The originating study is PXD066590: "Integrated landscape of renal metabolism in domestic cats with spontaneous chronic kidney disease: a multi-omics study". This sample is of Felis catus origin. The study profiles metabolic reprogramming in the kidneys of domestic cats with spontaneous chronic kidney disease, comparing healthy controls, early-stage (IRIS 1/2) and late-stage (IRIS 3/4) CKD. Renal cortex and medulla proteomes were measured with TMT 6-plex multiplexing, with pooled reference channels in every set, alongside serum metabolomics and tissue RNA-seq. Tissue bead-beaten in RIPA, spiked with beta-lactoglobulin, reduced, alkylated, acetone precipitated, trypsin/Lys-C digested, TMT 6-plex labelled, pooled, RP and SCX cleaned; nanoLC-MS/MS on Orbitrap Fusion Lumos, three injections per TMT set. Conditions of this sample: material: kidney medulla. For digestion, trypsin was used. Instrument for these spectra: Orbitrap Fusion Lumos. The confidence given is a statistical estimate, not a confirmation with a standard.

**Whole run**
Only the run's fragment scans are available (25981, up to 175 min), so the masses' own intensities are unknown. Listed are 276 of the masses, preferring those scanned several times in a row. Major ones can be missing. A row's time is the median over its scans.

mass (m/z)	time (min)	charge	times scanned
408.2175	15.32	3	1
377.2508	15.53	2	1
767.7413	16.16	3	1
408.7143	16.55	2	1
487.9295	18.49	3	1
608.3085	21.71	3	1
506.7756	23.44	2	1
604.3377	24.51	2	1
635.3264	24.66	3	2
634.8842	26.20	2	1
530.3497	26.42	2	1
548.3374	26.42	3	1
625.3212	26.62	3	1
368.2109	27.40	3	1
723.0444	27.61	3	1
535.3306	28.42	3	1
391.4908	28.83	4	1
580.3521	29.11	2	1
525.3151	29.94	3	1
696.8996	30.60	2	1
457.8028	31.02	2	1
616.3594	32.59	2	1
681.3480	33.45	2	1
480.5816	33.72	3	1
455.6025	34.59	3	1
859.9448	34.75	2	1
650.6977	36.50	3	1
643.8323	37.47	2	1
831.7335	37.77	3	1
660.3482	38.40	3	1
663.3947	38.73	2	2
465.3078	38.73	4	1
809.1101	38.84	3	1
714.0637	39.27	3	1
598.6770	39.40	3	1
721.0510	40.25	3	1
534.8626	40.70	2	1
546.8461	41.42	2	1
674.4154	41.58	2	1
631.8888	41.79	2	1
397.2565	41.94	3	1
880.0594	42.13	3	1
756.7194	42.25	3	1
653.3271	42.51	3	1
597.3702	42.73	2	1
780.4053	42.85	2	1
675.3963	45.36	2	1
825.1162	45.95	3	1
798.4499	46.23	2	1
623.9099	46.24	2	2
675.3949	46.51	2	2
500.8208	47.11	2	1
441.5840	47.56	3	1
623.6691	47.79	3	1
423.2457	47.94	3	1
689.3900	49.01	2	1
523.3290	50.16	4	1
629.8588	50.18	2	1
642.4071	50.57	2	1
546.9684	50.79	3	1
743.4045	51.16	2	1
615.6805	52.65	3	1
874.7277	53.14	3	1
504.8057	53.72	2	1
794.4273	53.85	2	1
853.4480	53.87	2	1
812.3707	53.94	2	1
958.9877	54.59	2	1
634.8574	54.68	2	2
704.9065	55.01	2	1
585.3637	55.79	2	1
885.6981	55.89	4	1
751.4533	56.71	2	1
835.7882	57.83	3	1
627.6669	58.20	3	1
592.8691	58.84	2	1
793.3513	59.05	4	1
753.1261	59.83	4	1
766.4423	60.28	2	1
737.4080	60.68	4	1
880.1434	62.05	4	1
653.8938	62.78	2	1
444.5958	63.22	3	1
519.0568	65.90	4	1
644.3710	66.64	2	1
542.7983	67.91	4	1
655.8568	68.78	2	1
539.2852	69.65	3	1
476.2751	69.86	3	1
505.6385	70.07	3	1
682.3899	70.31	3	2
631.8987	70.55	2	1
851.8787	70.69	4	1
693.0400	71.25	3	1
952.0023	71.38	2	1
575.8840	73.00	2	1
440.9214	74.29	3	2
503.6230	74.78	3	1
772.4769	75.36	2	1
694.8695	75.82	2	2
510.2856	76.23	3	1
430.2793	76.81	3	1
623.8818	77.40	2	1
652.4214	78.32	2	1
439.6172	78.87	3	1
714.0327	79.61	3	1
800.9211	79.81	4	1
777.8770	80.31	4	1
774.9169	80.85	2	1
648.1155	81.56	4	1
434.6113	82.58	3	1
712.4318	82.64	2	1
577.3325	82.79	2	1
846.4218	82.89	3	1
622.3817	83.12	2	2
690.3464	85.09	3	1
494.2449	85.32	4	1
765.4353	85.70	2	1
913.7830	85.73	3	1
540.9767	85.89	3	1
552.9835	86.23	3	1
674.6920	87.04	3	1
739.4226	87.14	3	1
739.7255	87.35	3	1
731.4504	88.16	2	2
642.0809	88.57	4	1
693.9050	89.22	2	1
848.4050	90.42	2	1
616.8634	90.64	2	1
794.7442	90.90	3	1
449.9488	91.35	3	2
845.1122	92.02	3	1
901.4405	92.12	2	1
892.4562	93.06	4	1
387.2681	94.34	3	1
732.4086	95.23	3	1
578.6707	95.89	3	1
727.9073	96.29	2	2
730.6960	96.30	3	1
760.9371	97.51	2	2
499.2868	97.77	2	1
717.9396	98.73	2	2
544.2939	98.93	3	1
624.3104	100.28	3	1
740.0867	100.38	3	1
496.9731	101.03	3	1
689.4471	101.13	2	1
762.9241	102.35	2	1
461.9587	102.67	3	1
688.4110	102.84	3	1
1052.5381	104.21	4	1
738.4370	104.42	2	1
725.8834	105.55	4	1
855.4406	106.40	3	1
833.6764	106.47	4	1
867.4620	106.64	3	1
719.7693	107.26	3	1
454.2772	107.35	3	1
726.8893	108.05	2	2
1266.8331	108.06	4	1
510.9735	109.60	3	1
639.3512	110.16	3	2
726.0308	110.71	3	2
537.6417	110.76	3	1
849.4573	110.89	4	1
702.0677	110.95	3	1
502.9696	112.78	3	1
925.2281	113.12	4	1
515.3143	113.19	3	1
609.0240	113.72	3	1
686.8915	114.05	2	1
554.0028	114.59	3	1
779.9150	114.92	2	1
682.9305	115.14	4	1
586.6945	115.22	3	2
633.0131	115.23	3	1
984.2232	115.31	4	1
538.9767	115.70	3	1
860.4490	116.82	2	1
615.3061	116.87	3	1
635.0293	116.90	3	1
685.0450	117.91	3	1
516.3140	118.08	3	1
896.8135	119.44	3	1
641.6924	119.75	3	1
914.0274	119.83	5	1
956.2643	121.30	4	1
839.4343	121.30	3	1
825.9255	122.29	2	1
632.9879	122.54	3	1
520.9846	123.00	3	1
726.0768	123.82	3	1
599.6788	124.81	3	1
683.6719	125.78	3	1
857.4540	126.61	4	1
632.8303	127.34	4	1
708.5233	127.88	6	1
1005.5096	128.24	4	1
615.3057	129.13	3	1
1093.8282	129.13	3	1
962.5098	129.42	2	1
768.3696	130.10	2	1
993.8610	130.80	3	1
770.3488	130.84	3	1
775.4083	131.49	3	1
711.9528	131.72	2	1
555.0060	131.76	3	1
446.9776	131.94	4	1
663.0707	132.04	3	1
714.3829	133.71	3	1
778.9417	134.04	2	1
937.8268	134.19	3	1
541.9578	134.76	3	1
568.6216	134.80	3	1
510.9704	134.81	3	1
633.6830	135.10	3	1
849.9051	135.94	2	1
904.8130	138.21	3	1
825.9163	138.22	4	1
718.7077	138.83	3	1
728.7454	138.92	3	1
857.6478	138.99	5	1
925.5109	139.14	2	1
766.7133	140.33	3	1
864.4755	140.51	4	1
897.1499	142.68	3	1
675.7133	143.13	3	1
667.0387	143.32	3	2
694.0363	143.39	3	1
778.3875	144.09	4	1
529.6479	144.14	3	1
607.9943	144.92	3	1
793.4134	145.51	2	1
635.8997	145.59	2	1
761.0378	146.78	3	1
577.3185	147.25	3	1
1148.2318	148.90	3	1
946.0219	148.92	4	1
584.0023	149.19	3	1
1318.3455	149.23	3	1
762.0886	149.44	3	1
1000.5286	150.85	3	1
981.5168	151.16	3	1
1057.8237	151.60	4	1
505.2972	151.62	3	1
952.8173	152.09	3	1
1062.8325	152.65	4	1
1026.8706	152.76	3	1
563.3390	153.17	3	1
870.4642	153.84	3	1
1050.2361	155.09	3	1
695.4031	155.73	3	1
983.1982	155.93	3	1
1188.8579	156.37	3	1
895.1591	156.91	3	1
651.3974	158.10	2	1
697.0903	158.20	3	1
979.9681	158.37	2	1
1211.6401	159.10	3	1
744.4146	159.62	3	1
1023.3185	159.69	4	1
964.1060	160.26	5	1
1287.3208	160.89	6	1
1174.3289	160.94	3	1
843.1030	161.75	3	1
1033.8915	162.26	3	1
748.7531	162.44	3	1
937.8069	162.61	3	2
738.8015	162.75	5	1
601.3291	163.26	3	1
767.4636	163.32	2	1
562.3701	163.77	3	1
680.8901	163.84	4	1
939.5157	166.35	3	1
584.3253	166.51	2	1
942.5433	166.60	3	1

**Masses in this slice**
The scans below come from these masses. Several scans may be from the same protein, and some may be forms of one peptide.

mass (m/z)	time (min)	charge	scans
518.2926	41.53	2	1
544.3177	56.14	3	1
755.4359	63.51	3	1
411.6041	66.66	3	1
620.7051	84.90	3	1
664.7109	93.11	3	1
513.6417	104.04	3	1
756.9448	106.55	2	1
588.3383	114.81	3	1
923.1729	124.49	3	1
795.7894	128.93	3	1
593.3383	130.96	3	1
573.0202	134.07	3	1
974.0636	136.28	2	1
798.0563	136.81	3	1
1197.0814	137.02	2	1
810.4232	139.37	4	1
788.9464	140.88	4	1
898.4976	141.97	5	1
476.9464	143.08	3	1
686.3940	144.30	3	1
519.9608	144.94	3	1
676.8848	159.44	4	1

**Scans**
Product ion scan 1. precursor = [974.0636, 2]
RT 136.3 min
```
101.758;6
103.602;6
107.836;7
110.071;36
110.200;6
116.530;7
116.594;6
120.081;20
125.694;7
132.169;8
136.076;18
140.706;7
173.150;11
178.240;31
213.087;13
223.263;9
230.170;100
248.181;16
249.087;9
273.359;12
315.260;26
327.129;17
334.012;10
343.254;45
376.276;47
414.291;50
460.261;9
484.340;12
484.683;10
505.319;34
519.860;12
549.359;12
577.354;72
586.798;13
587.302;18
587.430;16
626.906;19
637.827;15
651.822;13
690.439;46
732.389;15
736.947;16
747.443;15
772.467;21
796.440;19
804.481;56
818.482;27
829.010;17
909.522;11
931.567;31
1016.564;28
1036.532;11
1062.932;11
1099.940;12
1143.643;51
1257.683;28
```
Assignment: [+229.1629]-LAYINPDLALEEK[+229.1629]
Match confidence: almost certain, 99%
From: Stress-induced-phosphoprotein 1 (STIP1, A0ABI8AM07)
Fragment ions:
y1+ 376.276
y2+ 505.319
y4+ 747.443
y5+ 818.482
y6+ 931.567
y8+ 1143.643
y9+ 1257.683
b1+ 343.254
b2+ 414.291
b3+ 577.354
b4+ 690.439
b5+ 804.481
b7+ 1016.564
a1+ 315.260
a3+ 549.359
int(PD) 213.087
int(NPD) 327.129
Y immonium 136.076
intact tag 230.170

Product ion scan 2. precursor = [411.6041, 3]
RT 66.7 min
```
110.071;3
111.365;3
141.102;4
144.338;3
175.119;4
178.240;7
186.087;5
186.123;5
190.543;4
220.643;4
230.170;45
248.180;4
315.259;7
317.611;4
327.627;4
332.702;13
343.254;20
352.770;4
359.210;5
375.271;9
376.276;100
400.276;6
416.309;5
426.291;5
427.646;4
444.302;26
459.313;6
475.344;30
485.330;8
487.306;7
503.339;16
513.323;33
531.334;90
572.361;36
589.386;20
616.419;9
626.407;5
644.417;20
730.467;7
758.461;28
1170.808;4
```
Assignment: [+229.1629]-LTSLNVK[+229.1629]
Match confidence: almost certain, 99%
From: Polypyrimidine tract-binding protein 1 (PTBP1, A0ABI8A5M5)
Fragment ions:
y1+ 376.276
y2+ 475.344
y3+ 589.386
b1+ 343.254
b2+ 444.302
b3+ 531.334
b4+ 644.417
b5+ 758.461
y3-NH3+ 572.361
b2-H2O+ 426.291
b3-H2O+ 513.323
b4-H2O+ 626.407
a1+ 315.259
a2+ 416.309
a3+ 503.339
a4+ 616.419
a5+ 730.467
intact tag 230.170

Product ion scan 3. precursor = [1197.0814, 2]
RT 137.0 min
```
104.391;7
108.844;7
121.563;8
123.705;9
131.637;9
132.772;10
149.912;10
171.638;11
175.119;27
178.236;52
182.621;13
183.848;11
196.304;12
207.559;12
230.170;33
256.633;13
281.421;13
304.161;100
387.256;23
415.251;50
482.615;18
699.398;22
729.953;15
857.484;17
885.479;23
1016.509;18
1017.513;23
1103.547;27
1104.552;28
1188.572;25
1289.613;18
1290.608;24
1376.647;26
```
Assignment: [+229.1629]-GQLGNWMSPAEFQQAVDER picked at isotope +1
Match confidence: highly likely, 90%
From: phosphoenolpyruvate carboxykinase (GTP) (PCK2, A0ABI7ZXR9)
Fragment ions:
y1+ 175.119
y2+ 304.161
y11+ 1289.613
y12+ 1376.647
b2+ 415.251
b5+ 699.398
b6+ 885.479
b8+ 1103.547
a2+ 387.256
a6+ 857.484
intact tag 230.170
b8+ isotope 1104.552
y11+ isotope 1290.608

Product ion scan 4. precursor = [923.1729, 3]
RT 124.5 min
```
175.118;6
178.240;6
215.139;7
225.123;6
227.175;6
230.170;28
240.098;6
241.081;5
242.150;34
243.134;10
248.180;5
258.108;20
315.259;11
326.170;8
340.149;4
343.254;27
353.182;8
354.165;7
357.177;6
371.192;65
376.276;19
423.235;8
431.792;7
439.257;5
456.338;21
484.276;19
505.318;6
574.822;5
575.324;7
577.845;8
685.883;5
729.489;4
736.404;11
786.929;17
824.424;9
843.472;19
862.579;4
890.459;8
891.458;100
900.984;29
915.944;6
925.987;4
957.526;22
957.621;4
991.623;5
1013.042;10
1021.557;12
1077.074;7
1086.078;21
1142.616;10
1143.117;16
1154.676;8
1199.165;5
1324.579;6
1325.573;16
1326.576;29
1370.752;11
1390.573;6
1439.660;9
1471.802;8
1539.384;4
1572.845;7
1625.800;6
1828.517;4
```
Assignment: IQEIIEQLDITTSEYEK[+229.1629]EK[+229.1629]
Match confidence: almost certain, 99%
From: 60 kDa heat shock protein, mitochondrial (A0ABI7YC12)
Fragment ions:
y1+ 376.276
y2+ 505.318
y3+ 862.579
y3++ 431.792
y4+ 991.623
y5+ 1154.676
y5++ 577.845
y7+ 1370.752
y7++ 685.883
y8+ 1471.802
y8++ 736.404
y9+ 1572.845
y9++ 786.929
y10++ 843.472
y11++ 900.984
y12++ 957.526
y13++ 1021.557
y14++ 1086.078
y15++ 1142.616
y16++ 1199.165
b2+ 242.150
b3+ 371.192
b4+ 484.276
y13-NH3++ 1013.042
y14-H2O++ 1077.074
b2-NH3+ 225.123
b3-H2O+ 353.182
b3-NH3+ 354.165
int(IT) 215.139
int(II) 227.175
int(QE-H2O) 240.098
int(EI) 243.134
int(QE) 258.108
int(QLD) 357.177
intact tag 230.170
y15++ isotope 1143.117

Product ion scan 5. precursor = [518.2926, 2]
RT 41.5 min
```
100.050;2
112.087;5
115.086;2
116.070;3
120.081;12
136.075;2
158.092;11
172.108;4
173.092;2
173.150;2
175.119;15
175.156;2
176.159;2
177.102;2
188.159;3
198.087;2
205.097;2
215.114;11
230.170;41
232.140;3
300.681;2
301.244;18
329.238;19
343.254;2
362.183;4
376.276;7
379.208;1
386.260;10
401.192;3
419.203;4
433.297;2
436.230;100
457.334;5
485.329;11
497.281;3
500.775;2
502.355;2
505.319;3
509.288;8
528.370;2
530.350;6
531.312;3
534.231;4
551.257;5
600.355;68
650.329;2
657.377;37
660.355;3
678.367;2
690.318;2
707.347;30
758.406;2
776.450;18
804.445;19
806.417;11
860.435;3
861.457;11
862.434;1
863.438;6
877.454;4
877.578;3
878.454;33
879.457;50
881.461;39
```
Assignment: unknown

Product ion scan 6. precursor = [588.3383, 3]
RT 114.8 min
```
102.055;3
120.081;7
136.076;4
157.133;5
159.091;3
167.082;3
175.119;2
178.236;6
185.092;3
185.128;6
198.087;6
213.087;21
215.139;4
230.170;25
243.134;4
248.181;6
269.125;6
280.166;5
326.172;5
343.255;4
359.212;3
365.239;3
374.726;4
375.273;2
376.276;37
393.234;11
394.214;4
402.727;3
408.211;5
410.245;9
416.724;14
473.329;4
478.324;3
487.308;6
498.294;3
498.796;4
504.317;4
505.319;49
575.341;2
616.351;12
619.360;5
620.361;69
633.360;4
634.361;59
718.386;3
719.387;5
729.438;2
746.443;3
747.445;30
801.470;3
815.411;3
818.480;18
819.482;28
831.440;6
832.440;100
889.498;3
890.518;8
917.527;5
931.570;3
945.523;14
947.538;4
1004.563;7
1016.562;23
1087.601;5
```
Relative to scan 1, the neutral mass is about 184.12 Da lighter. Recurring here: scan 1's y1+, y2+, y4+, y5+ and y6+. Shifted by that mass: scan 1's b3+ to 393.234 (b1+ here), b5+ to 620.361 (b3+ here), b7+ to 832.440 (b5+ here).
Assignment: [+229.1629]-YINPDLALEEK[+229.1629]
Match confidence: almost certain, 99%
From: Stress-induced-phosphoprotein 1 (STIP1, A0ABI8AM07)
Fragment ions:
y1+ 376.276
y2+ 505.319
y3+ 634.361
y4+ 747.445
y5+ 818.480
y6+ 931.570
b1+ 393.234
b3+ 620.361
b5+ 832.440
b6+ 945.523
b7+ 1016.562
y2-H2O+ 487.308
y3-H2O+ 616.351
y4-H2O+ 729.438
b5-NH3+ 815.411
a1+ 365.239
a2+ 478.324
a6+ 917.527
int(LA-CO) 157.133
int(PD-CO) 185.092
int(LA) 185.128
int(PD) 213.087
int(LE-CO) 215.139
int(LE) 243.134
int(PDL) 326.172
E immonium 102.055
Y immonium 136.076
intact tag 230.170

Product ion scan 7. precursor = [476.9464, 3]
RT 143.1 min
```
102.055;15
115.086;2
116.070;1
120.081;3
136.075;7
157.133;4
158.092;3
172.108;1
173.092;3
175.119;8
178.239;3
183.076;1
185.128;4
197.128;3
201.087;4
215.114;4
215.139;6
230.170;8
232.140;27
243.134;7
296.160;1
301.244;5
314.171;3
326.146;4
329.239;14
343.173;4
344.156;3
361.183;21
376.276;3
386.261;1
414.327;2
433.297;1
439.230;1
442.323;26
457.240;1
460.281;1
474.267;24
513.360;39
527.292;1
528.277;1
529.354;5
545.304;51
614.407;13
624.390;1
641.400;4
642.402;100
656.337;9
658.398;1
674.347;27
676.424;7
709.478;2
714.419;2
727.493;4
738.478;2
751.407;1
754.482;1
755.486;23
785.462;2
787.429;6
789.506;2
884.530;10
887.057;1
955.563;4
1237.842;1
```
Assignment: [+229.1629]-VLAELEALEGR
Match confidence: almost certain, 99%
From: phosphoenolpyruvate carboxykinase (GTP) (PCK2, A0ABI7ZXR9)
Fragment ions:
y1+ 175.119
y2+ 232.140
y3+ 361.183
y4+ 474.267
y5+ 545.304
y6+ 674.347
y7+ 787.429
b1+ 329.239
b2+ 442.323
b3+ 513.360
b4+ 642.402
b5+ 755.486
b6+ 884.530
b7+ 955.563
y1-NH3+ 158.092
y2-NH3+ 215.114
y3-H2O+ 343.173
y3-NH3+ 344.156
y4-NH3+ 457.240
y5-H2O+ 527.292
y5-NH3+ 528.277
y6-H2O+ 656.337
b4-H2O+ 624.390
a1+ 301.244
a2+ 414.327
a4+ 614.407
a5+ 727.493
int(LA-CO) 157.133
int(AE-CO) 173.092
int(AE-H2O) 183.076
int(LA) 185.128
int(AE) 201.087
int(EL-CO) 215.139
int(EL) 243.134
int(LAE-H2O) 296.160
int(LAE) 314.171
E immonium 102.055
intact tag 230.170

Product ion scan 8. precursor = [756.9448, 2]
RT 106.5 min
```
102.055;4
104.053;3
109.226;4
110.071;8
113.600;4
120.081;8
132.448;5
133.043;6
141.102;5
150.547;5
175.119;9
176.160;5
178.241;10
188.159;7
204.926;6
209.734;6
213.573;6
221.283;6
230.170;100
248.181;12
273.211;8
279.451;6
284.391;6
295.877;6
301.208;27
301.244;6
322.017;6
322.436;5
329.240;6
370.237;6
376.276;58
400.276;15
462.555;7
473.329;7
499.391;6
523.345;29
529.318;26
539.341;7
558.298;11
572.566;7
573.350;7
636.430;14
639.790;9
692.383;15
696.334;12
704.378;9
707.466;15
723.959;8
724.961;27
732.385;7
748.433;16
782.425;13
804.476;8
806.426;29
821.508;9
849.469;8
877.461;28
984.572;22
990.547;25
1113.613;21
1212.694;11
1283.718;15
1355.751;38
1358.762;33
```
Assignment: [+229.1629]-AVEYNALFK[+229.1629]
Match confidence: almost certain, 99%
From: AP-1 complex subunit gamma (AP1G1, A0ABI7WC05)
Fragment ions:
y1+ 376.276
y2+ 523.345
y3+ 636.430
y4+ 707.466
y5+ 821.508
y6+ 984.572
y7+ 1113.613
y8+ 1212.694
b1+ 301.208
b2+ 400.276
b3+ 529.318
b4+ 692.383
b5+ 806.426
b6+ 877.461
b7+ 990.547
y5-NH3+ 804.476
a1+ 273.211
a6+ 849.469
prec-NH3++ 748.433
E immonium 102.055
F immonium 120.081
intact tag 230.170

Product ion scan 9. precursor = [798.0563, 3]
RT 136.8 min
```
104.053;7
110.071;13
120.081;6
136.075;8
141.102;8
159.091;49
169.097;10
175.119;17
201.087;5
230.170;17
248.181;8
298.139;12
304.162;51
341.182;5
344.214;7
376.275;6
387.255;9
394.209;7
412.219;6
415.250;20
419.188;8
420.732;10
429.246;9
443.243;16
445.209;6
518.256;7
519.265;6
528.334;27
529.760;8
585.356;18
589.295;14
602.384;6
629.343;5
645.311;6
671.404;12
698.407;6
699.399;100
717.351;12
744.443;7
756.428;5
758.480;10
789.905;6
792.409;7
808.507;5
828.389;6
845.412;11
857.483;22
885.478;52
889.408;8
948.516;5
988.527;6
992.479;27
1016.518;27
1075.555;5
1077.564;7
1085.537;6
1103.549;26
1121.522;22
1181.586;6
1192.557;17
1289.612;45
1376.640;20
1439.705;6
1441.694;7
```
Assignment: [+229.1629]-GQLGNWMSPAEFQQAVDER
Match confidence: almost certain, 99%
From: phosphoenolpyruvate carboxykinase (GTP) (PCK2, A0ABI7ZXR9)
Fragment ions:
y1+ 175.119
y2+ 304.162
y3+ 419.188
y4+ 518.256
y5+ 589.295
y6+ 717.351
y7+ 845.412
y8+ 992.479
y9+ 1121.522
y10+ 1192.557
y11+ 1289.612
y11++ 645.311
y12+ 1376.640
b2+ 415.250
b3+ 528.334
b4+ 585.356
b5+ 699.399
b6+ 885.478
b7+ 1016.518
b8+ 1103.549
y7-NH3+ 828.389
b8-H2O+ 1085.537
a2+ 387.255
a5+ 671.404
a6+ 857.483
a7+ 988.527
a8+ 1075.555
int(PA-CO) 141.102
int(PA) 169.097
int(AE) 201.087
int(PAE) 298.139
int(PAEF) 445.209
M immonium 104.053
F immonium 120.081
W immonium 159.091
intact tag 230.170

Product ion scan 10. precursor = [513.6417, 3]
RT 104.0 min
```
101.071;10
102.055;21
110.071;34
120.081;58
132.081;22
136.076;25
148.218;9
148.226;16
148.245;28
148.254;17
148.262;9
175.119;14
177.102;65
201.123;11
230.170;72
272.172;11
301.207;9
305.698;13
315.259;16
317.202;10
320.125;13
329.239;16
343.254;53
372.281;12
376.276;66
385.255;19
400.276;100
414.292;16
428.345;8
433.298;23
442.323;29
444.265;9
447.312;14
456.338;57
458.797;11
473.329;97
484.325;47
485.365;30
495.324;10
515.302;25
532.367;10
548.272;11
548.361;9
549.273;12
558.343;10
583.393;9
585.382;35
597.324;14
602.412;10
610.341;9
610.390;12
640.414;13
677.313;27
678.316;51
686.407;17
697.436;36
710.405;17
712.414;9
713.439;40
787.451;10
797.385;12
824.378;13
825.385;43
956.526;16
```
Assignment: [+229.1629]-ILEQEGGVVLPR
Match confidence: almost certain, 99%
From: 5-oxoprolinase, ATP-hydrolysing (OPLAH, A0ABI7VT47)
Fragment ions:
y1+ 175.119
y2+ 272.172
y3+ 385.255
y4+ 484.325
y5+ 583.393
y6+ 640.414
y7+ 697.436
b1+ 343.254
b2+ 456.338
b3+ 585.382
b4+ 713.439
b7+ 956.526
a1+ 315.259
a2+ 428.345
Q immonium 101.071
E immonium 102.055
intact tag 230.170

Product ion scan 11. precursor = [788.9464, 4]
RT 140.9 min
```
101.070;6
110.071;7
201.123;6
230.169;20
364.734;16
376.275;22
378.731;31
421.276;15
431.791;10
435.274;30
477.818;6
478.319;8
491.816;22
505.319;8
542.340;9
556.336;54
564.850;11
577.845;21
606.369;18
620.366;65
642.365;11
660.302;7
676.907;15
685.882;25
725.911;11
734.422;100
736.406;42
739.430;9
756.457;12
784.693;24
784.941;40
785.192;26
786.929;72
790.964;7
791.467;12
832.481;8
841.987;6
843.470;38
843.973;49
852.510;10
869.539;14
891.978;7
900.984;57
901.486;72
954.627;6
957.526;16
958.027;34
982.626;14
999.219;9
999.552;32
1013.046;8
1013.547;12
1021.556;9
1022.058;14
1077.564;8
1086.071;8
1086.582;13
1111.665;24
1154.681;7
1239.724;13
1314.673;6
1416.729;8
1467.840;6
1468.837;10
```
Relative to scan 4, the neutral mass is about 385.26 Da heavier. Shared peaks include scan 4's y7++, y8++, y9++, y10++, y11++, y12++, y13++ and y14++. Moved by the same mass: that scan's b3+ to 756.457 (b4+ here), b4+ to 869.539 (b5+ here).
Assignment: [+229.1629]-RIQEIIEQLDITTSEYEK[+229.1629]EK[+229.1629]
Match confidence: almost certain, 99%
From: 60 kDa heat shock protein, mitochondrial (A0ABI7YC12)
Fragment ions:
y1+ 376.275
y2+ 505.319
y3++ 431.791
y5+ 1154.681
y5++ 577.845
y6++ 642.365
y7++ 685.882
y8++ 736.406
y9++ 786.929
y10++ 843.470
y11++ 900.984
y12++ 957.526
y13++ 1021.556
y14++ 1086.071
b4+ 756.457
b4++ 378.731
b5+ 869.539
b5++ 435.274
b6+ 982.626
b6++ 491.816
b7+ 1111.665
b7++ 556.336
b8+ 1239.724
b8++ 620.366
b9++ 676.907
b10+ 1467.840
b10++ 734.422
b11++ 790.964
y11-H2O++ 891.978
y13-NH3++ 1013.046
y14-NH3++ 1077.564
b4-NH3+ 739.430
b5-NH3+ 852.510
b10-NH3++ 725.911
b12-H2O++ 832.481
a6+ 954.627
prec-NH3++++ 784.693
Q immonium 101.070
intact tag 230.169
prec-NH3++++ isotope 784.941
prec-NH3++++ 2nd isotope 785.192
b11++ isotope 791.467
y10++ isotope 843.973
y11++ isotope 901.486
y12++ isotope 958.027
y13-NH3++ isotope 1013.547
y13++ isotope 1022.058
y14++ isotope 1086.582
b10+ isotope 1468.837

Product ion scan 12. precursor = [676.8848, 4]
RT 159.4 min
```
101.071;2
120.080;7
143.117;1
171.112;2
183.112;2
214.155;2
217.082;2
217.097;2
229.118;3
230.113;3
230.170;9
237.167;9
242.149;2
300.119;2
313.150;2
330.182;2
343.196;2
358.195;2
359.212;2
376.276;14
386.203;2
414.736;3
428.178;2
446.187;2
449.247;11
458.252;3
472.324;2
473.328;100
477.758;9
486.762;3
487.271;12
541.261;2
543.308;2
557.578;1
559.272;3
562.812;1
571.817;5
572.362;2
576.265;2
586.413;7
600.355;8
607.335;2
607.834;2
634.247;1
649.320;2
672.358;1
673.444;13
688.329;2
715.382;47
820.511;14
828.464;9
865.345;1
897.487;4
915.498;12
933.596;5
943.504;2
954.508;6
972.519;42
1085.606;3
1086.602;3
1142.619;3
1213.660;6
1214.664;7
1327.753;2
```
Assignment: [+229.1629]-EGALDLSGLGAIDTTQLFSLPK[+229.1629]
Match confidence: almost certain, 99%
From: phosphoenolpyruvate carboxykinase (GTP) (PCK2, A0ABI7ZXR9)
Fragment ions:
y1+ 376.276
y2+ 473.328
y2++ 237.167
y3+ 586.413
y4+ 673.444
y5+ 820.511
y6+ 933.596
b1+ 359.212
b3+ 487.271
b4+ 600.355
b5+ 715.382
b6+ 828.464
b7+ 915.498
b8+ 972.519
b9+ 1085.606
b10+ 1142.619
b11+ 1213.660
b7-H2O+ 897.487
b8-H2O+ 954.508
a4+ 572.362
int(GL-CO) 143.117
int(GL) 171.112
int(QL-CO) 214.155
int(DT) 217.082
int(LD) 229.118
int(TQ) 230.113
int(QL) 242.149
int(TQL) 343.196
int(DTTQ) 446.187
Q immonium 101.071
F immonium 120.080
intact tag 230.170
b9+ isotope 1086.602
b11+ isotope 1214.664

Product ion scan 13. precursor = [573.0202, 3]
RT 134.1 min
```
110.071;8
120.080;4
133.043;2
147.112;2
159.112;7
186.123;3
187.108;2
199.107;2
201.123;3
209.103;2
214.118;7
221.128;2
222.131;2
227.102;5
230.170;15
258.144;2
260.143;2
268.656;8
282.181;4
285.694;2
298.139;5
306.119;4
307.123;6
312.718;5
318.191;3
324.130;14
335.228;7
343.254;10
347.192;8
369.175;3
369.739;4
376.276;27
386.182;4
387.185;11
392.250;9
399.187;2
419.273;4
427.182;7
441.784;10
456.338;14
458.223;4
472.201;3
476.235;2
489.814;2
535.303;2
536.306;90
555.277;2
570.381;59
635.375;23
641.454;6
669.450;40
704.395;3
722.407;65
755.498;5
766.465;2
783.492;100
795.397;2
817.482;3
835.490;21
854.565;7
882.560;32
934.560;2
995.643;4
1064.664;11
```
Assignment: not identified

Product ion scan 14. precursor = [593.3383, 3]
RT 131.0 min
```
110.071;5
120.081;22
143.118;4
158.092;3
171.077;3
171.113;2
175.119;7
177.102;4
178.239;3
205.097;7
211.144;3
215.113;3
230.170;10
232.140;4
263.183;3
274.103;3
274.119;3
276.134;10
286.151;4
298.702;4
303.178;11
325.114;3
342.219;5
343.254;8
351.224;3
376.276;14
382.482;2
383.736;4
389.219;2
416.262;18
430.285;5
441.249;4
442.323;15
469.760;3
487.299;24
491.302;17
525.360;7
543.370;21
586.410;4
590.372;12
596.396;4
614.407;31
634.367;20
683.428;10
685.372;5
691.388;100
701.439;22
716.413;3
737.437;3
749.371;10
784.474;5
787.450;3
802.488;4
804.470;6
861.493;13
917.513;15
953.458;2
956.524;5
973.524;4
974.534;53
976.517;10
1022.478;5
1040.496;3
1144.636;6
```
Assignment: [+229.1629]-LVTASTDGIGFAIAGR
Match confidence: almost certain, 99%
From: Dehydrogenase/reductase SDR family member 4 (LOC101098145, A0ABI7ZW35)
Fragment ions:
y1+ 175.119
y2+ 232.140
y3+ 303.178
y4+ 416.262
y5+ 487.299
y6+ 634.367
y7+ 691.388
y8+ 804.470
y9+ 861.493
y10+ 976.517
b1+ 343.254
b2+ 442.323
b3+ 543.370
b4+ 614.407
b5+ 701.439
b6+ 802.488
b7+ 917.513
b8+ 974.534
b10+ 1144.636
y1-NH3+ 158.092
y2-NH3+ 215.113
y3-NH3+ 286.151
y8-NH3+ 787.450
b3-H2O+ 525.360
b4-H2O+ 596.396
b5-H2O+ 683.428
b6-H2O+ 784.474
b8-H2O+ 956.524
a4+ 586.410
int(GI-CO) 143.118
int(GI) 171.113
int(GF-CO) 177.102
int(GF) 205.097
int(TDG) 274.103
int(GFA) 276.134
int(IGFA) 389.219
F immonium 120.081
intact tag 230.170

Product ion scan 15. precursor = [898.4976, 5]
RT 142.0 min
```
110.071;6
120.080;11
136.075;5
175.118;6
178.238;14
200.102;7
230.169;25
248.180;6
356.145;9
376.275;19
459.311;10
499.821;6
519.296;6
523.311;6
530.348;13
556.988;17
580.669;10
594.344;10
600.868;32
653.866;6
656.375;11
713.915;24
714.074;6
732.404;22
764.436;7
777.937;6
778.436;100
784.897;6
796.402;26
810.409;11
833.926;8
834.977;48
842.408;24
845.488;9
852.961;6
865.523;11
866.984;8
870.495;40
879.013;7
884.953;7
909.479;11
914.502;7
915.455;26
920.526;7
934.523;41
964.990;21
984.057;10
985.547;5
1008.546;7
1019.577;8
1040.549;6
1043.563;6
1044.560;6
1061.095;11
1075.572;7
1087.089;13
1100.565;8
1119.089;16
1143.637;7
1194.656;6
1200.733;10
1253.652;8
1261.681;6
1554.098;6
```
Assignment: [+229.1629]-QSK[+229.1629]PVTTPEEIAQVATISANGDK[+229.1629]EIGNIISDAM[+15.9949]K[+229.1629]
Match confidence: almost certain, 98%
From: 60 kDa heat shock protein, mitochondrial (A0ABI7YC12)
Fragment ions:
y1+ 376.275
y2+ 523.311
y3+ 594.344
y5+ 796.402
y6+ 909.479
y10++ 653.866
y16++ 1075.572
y17++ 1119.089
y20++ 1261.681
b5++ 499.821
b7+ 1200.733
b7++ 600.868
b9++ 713.915
b10++ 778.436
b11++ 834.977
b12++ 870.495
b13++ 934.523
b14++ 984.057
b15++ 1019.577
y2-CH4SO+ 459.311
y3-CH4SO+ 530.348
y5-CH4SO+ 732.404
y6-CH4SO+ 845.488
y17-CH4SO++ 1087.089
b16-H2O++ 1061.095
int(AQ) 200.102
int(PEE) 356.145
intact tag 230.169

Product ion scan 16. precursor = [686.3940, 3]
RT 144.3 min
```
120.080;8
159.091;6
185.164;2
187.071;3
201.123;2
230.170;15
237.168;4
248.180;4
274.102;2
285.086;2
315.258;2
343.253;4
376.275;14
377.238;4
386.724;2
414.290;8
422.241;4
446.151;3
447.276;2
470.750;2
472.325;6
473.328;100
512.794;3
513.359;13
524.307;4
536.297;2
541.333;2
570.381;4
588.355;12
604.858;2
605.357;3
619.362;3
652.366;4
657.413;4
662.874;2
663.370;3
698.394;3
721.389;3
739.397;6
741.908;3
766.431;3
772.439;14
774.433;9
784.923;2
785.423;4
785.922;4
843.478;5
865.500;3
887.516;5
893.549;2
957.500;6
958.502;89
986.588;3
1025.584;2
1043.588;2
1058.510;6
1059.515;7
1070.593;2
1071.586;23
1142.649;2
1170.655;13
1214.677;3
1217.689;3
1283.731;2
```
Assignment: [+229.1629]-IAVGSDADIVIWDPK[+229.1629]
Match confidence: almost certain, 99%
From: Dihydropyrimidinase (DPYS, I4DDA6)
Fragment ions:
y1+ 376.275
y2+ 473.328
y2++ 237.168
y3+ 588.355
y4+ 774.433
y5+ 887.516
y6+ 986.588
b1+ 343.253
b2+ 414.290
b3+ 513.359
b4+ 570.381
b5+ 657.413
b6+ 772.439
b7+ 843.478
b8+ 958.502
b9+ 1071.586
b10+ 1170.655
b11+ 1283.731
y7-H2O++ 541.333
a1+ 315.258
a9+ 1043.588
int(DA) 187.071
int(SDA) 274.102
W immonium 159.091
intact tag 230.170

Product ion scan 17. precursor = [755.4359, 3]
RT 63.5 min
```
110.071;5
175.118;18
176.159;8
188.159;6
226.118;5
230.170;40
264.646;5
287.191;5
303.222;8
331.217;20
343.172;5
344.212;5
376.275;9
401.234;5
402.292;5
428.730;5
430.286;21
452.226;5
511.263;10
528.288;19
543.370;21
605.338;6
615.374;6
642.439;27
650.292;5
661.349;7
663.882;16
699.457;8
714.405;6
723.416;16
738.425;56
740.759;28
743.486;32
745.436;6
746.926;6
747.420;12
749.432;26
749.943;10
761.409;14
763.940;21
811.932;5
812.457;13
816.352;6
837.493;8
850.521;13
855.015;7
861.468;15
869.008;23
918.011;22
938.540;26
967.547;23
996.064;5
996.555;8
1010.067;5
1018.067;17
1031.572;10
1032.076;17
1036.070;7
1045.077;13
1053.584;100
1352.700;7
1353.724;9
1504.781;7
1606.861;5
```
Assignment: [+229.1629]-TVIVTPSQRDTVPLPAGGAR
Match confidence: almost certain, 99%
From: phosphoenolpyruvate carboxykinase (GTP) (PCK2, A0ABI7ZXR9)
Fragment ions:
y1+ 175.118
y6+ 528.288
y6++ 264.646
y8+ 738.425
y9+ 837.493
y10+ 938.540
y12++ 605.338
y15++ 761.409
y16++ 811.932
y17++ 861.468
y18++ 918.011
y19++ 967.547
b1+ 331.217
b2+ 430.286
b3+ 543.370
b4+ 642.439
b5+ 743.486
b10++ 663.882
b11++ 714.405
b12++ 763.940
b14++ 869.008
b18++ 1010.067
y4-NH3+ 343.172
y6-NH3+ 511.263
y15-NH3+ 1504.781
a1+ 303.222
a2+ 402.292
prec-H2O+++ 749.432
int(PAG) 226.118
intact tag 230.170

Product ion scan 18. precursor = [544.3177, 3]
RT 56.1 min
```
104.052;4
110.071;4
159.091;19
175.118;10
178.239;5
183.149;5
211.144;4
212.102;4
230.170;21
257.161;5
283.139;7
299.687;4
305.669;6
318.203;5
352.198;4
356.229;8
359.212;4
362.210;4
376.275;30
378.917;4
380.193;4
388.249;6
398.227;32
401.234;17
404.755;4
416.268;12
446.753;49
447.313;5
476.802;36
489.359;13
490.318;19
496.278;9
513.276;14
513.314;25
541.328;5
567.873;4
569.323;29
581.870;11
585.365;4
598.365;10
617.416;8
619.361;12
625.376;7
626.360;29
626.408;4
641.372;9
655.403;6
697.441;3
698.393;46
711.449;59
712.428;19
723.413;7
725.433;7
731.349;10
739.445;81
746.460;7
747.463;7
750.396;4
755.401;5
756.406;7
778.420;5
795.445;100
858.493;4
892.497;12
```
Assignment: ALGRDLLPPGGAPAGLR
Match confidence: almost certain, 99%
From: Dihydropyrimidinase (DPYS, I4DDA6)
Fragment ions:
y1+ 175.118
y5+ 513.314
y5++ 257.161
y7+ 641.372
y8+ 698.393
y9+ 795.445
y9++ 398.227
y10+ 892.497
y10++ 446.753
b5+ 513.276
b6+ 626.360
b7+ 739.445
y9-NH3+ 778.420
a6+ 598.365
a7+ 711.449
int(LP-CO) 183.149
int(LP) 211.144
int(PGG) 212.102
int(PGGA) 283.139
int(PPGGA) 380.193

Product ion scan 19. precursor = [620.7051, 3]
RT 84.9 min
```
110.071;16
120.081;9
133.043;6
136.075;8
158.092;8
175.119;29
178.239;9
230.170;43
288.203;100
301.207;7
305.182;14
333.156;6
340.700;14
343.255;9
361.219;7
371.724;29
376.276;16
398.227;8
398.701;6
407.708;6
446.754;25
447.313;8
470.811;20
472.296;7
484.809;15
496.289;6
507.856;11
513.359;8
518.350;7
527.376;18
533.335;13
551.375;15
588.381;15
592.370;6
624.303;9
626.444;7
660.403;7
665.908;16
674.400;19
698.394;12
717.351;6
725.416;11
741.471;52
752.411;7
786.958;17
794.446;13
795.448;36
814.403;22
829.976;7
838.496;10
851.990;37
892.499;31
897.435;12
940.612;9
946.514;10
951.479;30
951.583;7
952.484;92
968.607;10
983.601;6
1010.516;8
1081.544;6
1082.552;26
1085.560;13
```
Against scan 18, this peptide measures about 229.16 Da heavier. The peaks in common include scan 18's y1+, y8+, y9+, y9++, y10+ and y10++. Moved by the same mass: that scan's b7+ to 968.607.
Assignment: [+229.1629]-ALGRDLLPPGGAPAGLR
Match confidence: almost certain, 99%
From: Dihydropyrimidinase (DPYS, I4DDA6)
Fragment ions:
y1+ 175.119
y2+ 288.203
y8+ 698.394
y9+ 795.448
y9++ 398.227
y10+ 892.499
y10++ 446.754
b1+ 301.207
b5++ 371.724
b7+ 968.607
b7++ 484.809
b8++ 533.335
b12++ 674.400
b15++ 786.958
y1-NH3+ 158.092
y5-NH3+ 496.289
b5-NH3+ 725.416
b6-NH3+ 838.496
b7-NH3+ 951.583
a7+ 940.612
intact tag 230.170

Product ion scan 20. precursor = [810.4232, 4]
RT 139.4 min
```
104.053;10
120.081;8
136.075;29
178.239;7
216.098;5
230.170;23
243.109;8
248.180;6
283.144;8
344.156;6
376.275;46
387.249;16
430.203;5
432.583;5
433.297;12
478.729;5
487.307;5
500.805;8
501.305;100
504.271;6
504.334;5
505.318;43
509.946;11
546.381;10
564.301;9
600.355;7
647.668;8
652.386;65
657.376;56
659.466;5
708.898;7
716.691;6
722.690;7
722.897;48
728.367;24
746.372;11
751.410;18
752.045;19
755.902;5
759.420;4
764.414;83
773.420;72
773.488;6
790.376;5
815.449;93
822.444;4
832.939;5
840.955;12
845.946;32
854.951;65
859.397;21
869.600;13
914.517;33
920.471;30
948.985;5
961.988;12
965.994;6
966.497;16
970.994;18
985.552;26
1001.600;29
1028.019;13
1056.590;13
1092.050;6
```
Assignment: [+229.1629]-AK[+229.1629]DLDPTNMTYMTNQAAVYFEK[+229.1629]
Match confidence: almost certain, 99%
From: Stress-induced-phosphoprotein 1 (STIP1, A0ABI8AM07)
Fragment ions:
y1+ 376.275
y2+ 505.318
y3+ 652.386
y4+ 815.449
y5+ 914.517
y6+ 985.552
y7+ 1056.590
b3+ 773.488
b3++ 387.249
b5+ 1001.600
b5++ 501.305
b7++ 600.355
b8++ 657.376
b9++ 722.897
b10++ 773.420
b11++ 854.951
b12++ 920.471
b13++ 970.994
b14++ 1028.019
b15++ 1092.050
y2-H2O+ 487.307
b10-H2O++ 764.414
b11-H2O++ 845.946
b13-H2O++ 961.988
int(TN) 216.098
int(NQ) 243.109
int(TNQ) 344.156
M immonium 104.053
F immonium 120.081
Y immonium 136.075
intact tag 230.170

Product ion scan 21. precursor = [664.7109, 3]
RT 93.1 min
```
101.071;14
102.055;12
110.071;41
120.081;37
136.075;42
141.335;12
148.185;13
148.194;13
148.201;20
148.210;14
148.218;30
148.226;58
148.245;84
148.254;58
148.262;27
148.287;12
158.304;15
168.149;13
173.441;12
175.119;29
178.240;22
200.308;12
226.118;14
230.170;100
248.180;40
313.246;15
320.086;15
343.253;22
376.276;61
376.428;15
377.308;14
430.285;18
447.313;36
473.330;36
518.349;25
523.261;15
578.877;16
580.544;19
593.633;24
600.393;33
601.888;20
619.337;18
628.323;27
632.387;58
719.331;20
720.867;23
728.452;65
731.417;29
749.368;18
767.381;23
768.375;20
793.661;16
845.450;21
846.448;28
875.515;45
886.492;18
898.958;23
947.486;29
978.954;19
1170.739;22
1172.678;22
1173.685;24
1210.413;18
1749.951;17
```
Assignment: [+229.1629]-ISAVQFPESANTAAK[+229.1629]
Match confidence: almost certain, 98%
From: Phosphodiesterase (PDE3A, A0ABI7YEY2)
Fragment ions:
y1+ 376.276
y2+ 447.313
y3+ 518.349
b1+ 343.253
b2+ 430.285
b4+ 600.393
b5+ 728.452
b6+ 875.515
a3+ 473.330
Q immonium 101.071
E immonium 102.055
F immonium 120.081
intact tag 230.170

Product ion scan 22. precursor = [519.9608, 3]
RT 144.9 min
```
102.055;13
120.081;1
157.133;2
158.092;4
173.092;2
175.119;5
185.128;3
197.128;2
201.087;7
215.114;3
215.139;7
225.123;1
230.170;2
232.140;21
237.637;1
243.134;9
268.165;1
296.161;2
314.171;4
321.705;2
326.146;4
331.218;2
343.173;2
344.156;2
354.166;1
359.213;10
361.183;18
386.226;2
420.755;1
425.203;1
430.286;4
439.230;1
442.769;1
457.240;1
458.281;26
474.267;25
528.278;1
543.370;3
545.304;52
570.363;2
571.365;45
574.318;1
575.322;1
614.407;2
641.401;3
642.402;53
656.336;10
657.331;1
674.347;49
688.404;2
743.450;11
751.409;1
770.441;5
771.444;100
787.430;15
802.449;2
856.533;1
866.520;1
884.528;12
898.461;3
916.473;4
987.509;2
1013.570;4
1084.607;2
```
Against scan 7, this peptide measures about 129.04 Da heavier. Recurring here: that scan's y1+, y2+, y3+, y4+, y5+, y6+ and y7+. Shifted by that mass: that scan's b1+ to 458.281 (b2+ here), b2+ to 571.365 (b3+ here), b3+ to 642.402 (b4+ here), b4+ to 771.444 (b5+ here), b5+ to 884.528 (b6+ here).
Assignment: [+229.1629]-EVLAELEALEGR
Match confidence: almost certain, 99%
From: phosphoenolpyruvate carboxykinase (GTP) (PCK2, A0ABI7ZXR9)
Fragment ions:
y1+ 175.119
y2+ 232.140
y3+ 361.183
y4+ 474.267
y4++ 237.637
y5+ 545.304
y6+ 674.347
y7+ 787.430
y8+ 916.473
y9+ 987.509
b1+ 359.213
b2+ 458.281
b3+ 571.365
b4+ 642.402
b5+ 771.444
b6+ 884.528
b7+ 1013.570
b8+ 1084.607
y1-NH3+ 158.092
y2-NH3+ 215.114
y3-H2O+ 343.173
y3-NH3+ 344.156
y4-NH3+ 457.240
y5-NH3+ 528.278
y6-H2O+ 656.336
y8-H2O+ 898.461
b6-H2O+ 866.520
a1+ 331.218
a2+ 430.286
a3+ 543.370
a4+ 614.407
a5+ 743.450
a6+ 856.533
int(LA-CO) 157.133
int(AE-CO) 173.092
int(LA) 185.128
int(AE) 201.087
int(EL-CO) 215.139
int(EL-H2O) 225.123
int(EL) 243.134
int(LAE-H2O) 296.161
int(LAE) 314.171
E immonium 102.055
intact tag 230.170

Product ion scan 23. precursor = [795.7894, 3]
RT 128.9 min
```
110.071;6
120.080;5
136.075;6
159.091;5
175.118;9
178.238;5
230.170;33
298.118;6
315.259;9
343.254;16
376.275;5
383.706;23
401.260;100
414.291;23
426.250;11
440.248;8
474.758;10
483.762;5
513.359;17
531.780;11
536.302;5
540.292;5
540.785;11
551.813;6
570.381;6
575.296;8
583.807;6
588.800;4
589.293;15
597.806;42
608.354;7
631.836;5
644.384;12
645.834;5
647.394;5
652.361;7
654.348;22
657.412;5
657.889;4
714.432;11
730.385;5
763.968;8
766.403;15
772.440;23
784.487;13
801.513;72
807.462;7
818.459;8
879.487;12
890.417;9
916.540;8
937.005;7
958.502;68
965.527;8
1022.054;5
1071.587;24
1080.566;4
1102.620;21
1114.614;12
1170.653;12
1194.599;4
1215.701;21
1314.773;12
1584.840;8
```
Compared with scan 16, the neutral mass is about 328.19 Da heavier. Recurring here: scan 16's b2+, b3+, b4+, b5+, b6+, b8+, b9+ and b10+. Moved by the same mass, divided by the ion's charge: that scan's y2+ to 801.513 (y5+ here), y2++ to 401.260 (y5++ here), y3+ to 916.540 (y6+ here), y4+ to 1102.620 (y7+ here), y5+ to 1215.701 (y8+ here).
Assignment: [+229.1629]-IAVGSDADIVIWDPK[+229.1629]ATR
Match confidence: almost certain, 99%
From: Dihydropyrimidinase (DPYS, I4DDA6)
Fragment ions:
y1+ 175.118
y5+ 801.513
y5++ 401.260
y6+ 916.540
y7+ 1102.620
y7++ 551.813
y8+ 1215.701
y8++ 608.354
y9+ 1314.773
y9++ 657.889
y10++ 714.432
y12++ 807.462
y15++ 937.005
y17++ 1022.054
b1+ 343.254
b2+ 414.291
b3+ 513.359
b4+ 570.381
b5+ 657.412
b6+ 772.440
b8+ 958.502
b9+ 1071.587
b10+ 1170.653
b13+ 1584.840
y5-NH3+ 784.487
a1+ 315.259
W immonium 159.091
intact tag 230.170

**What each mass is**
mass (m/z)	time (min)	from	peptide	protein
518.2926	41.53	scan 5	unlabelled	-
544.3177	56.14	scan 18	ALGRDLLPPGGAPAGLR	DPYS
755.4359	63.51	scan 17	[+229.1629]-TVIVTPSQRDTVPLPAGGAR	PCK2
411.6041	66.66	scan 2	[+229.1629]-LTSLNVK[+229.1629]	PTBP1
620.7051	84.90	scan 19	[+229.1629]-ALGRDLLPPGGAPAGLR	DPYS
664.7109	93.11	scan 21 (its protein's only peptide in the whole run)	[+229.1629]-ISAVQFPESANTAAK[+229.1629]	PDE3A (rests on one peptide)
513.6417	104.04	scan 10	[+229.1629]-ILEQEGGVVLPR	OPLAH
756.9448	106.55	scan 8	[+229.1629]-AVEYNALFK[+229.1629]	AP1G1
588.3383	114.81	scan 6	[+229.1629]-YINPDLALEEK[+229.1629]	STIP1
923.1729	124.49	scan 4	IQEIIEQLDITTSEYEK[+229.1629]EK[+229.1629]	60 kDa heat shock protein, mitochondrial (A0ABI7YC12)
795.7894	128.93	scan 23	[+229.1629]-IAVGSDADIVIWDPK[+229.1629]ATR	DPYS
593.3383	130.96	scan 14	[+229.1629]-LVTASTDGIGFAIAGR	Dehydrogenase/reductase SDR family member 4 (A0ABI7ZW35)
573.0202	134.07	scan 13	unlabelled	-
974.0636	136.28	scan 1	[+229.1629]-LAYINPDLALEEK[+229.1629]	STIP1
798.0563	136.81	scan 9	[+229.1629]-GQLGNWMSPAEFQQAVDER	PCK2
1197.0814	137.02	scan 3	[+229.1629]-GQLGNWMSPAEFQQAVDER picked at isotope +1	PCK2
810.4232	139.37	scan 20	[+229.1629]-AK[+229.1629]DLDPTNMTYMTNQAAVYFEK[+229.1629]	STIP1
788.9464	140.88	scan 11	[+229.1629]-RIQEIIEQLDITTSEYEK[+229.1629]EK[+229.1629]	60 kDa heat shock protein, mitochondrial (A0ABI7YC12)
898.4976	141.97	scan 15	[+229.1629]-QSK[+229.1629]PVTTPEEIAQVATISANGDK[+229.1629]EIGNIISDAM[+15.9949]K[+229.1629]	60 kDa heat shock protein, mitochondrial (A0ABI7YC12)
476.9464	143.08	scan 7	[+229.1629]-VLAELEALEGR	PCK2
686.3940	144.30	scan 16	[+229.1629]-IAVGSDADIVIWDPK[+229.1629]	DPYS
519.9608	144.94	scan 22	[+229.1629]-EVLAELEALEGR	PCK2
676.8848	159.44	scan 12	[+229.1629]-EGALDLSGLGAIDTTQLFSLPK[+229.1629]	PCK2

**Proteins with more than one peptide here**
- Scans 1, 6 and 20: 3 peptides of Stress-induced-phosphoprotein 1 (STIP1, A0ABI8AM07). These scans cover residues 251-272 and 352-364 of its 630 residues.
- Scans 3, 7, 9, 12, 17 and 22: 5 peptides of phosphoenolpyruvate carboxykinase (GTP) (PCK2, A0ABI7ZXR9). These scans cover residues 109-147, 579-600 and 625-636 of its 640 residues.
- Scans 4, 11 and 15: 3 peptides of 60 kDa heat shock protein, mitochondrial (A0ABI7YC12). These scans cover residues 158-191 and 360-379 of its 563 residues.
- Scans 16, 18, 19 and 23: 3 peptides of Dihydropyrimidinase (DPYS, I4DDA6). These scans cover residues 34-50 and 395-412 of its 519 residues.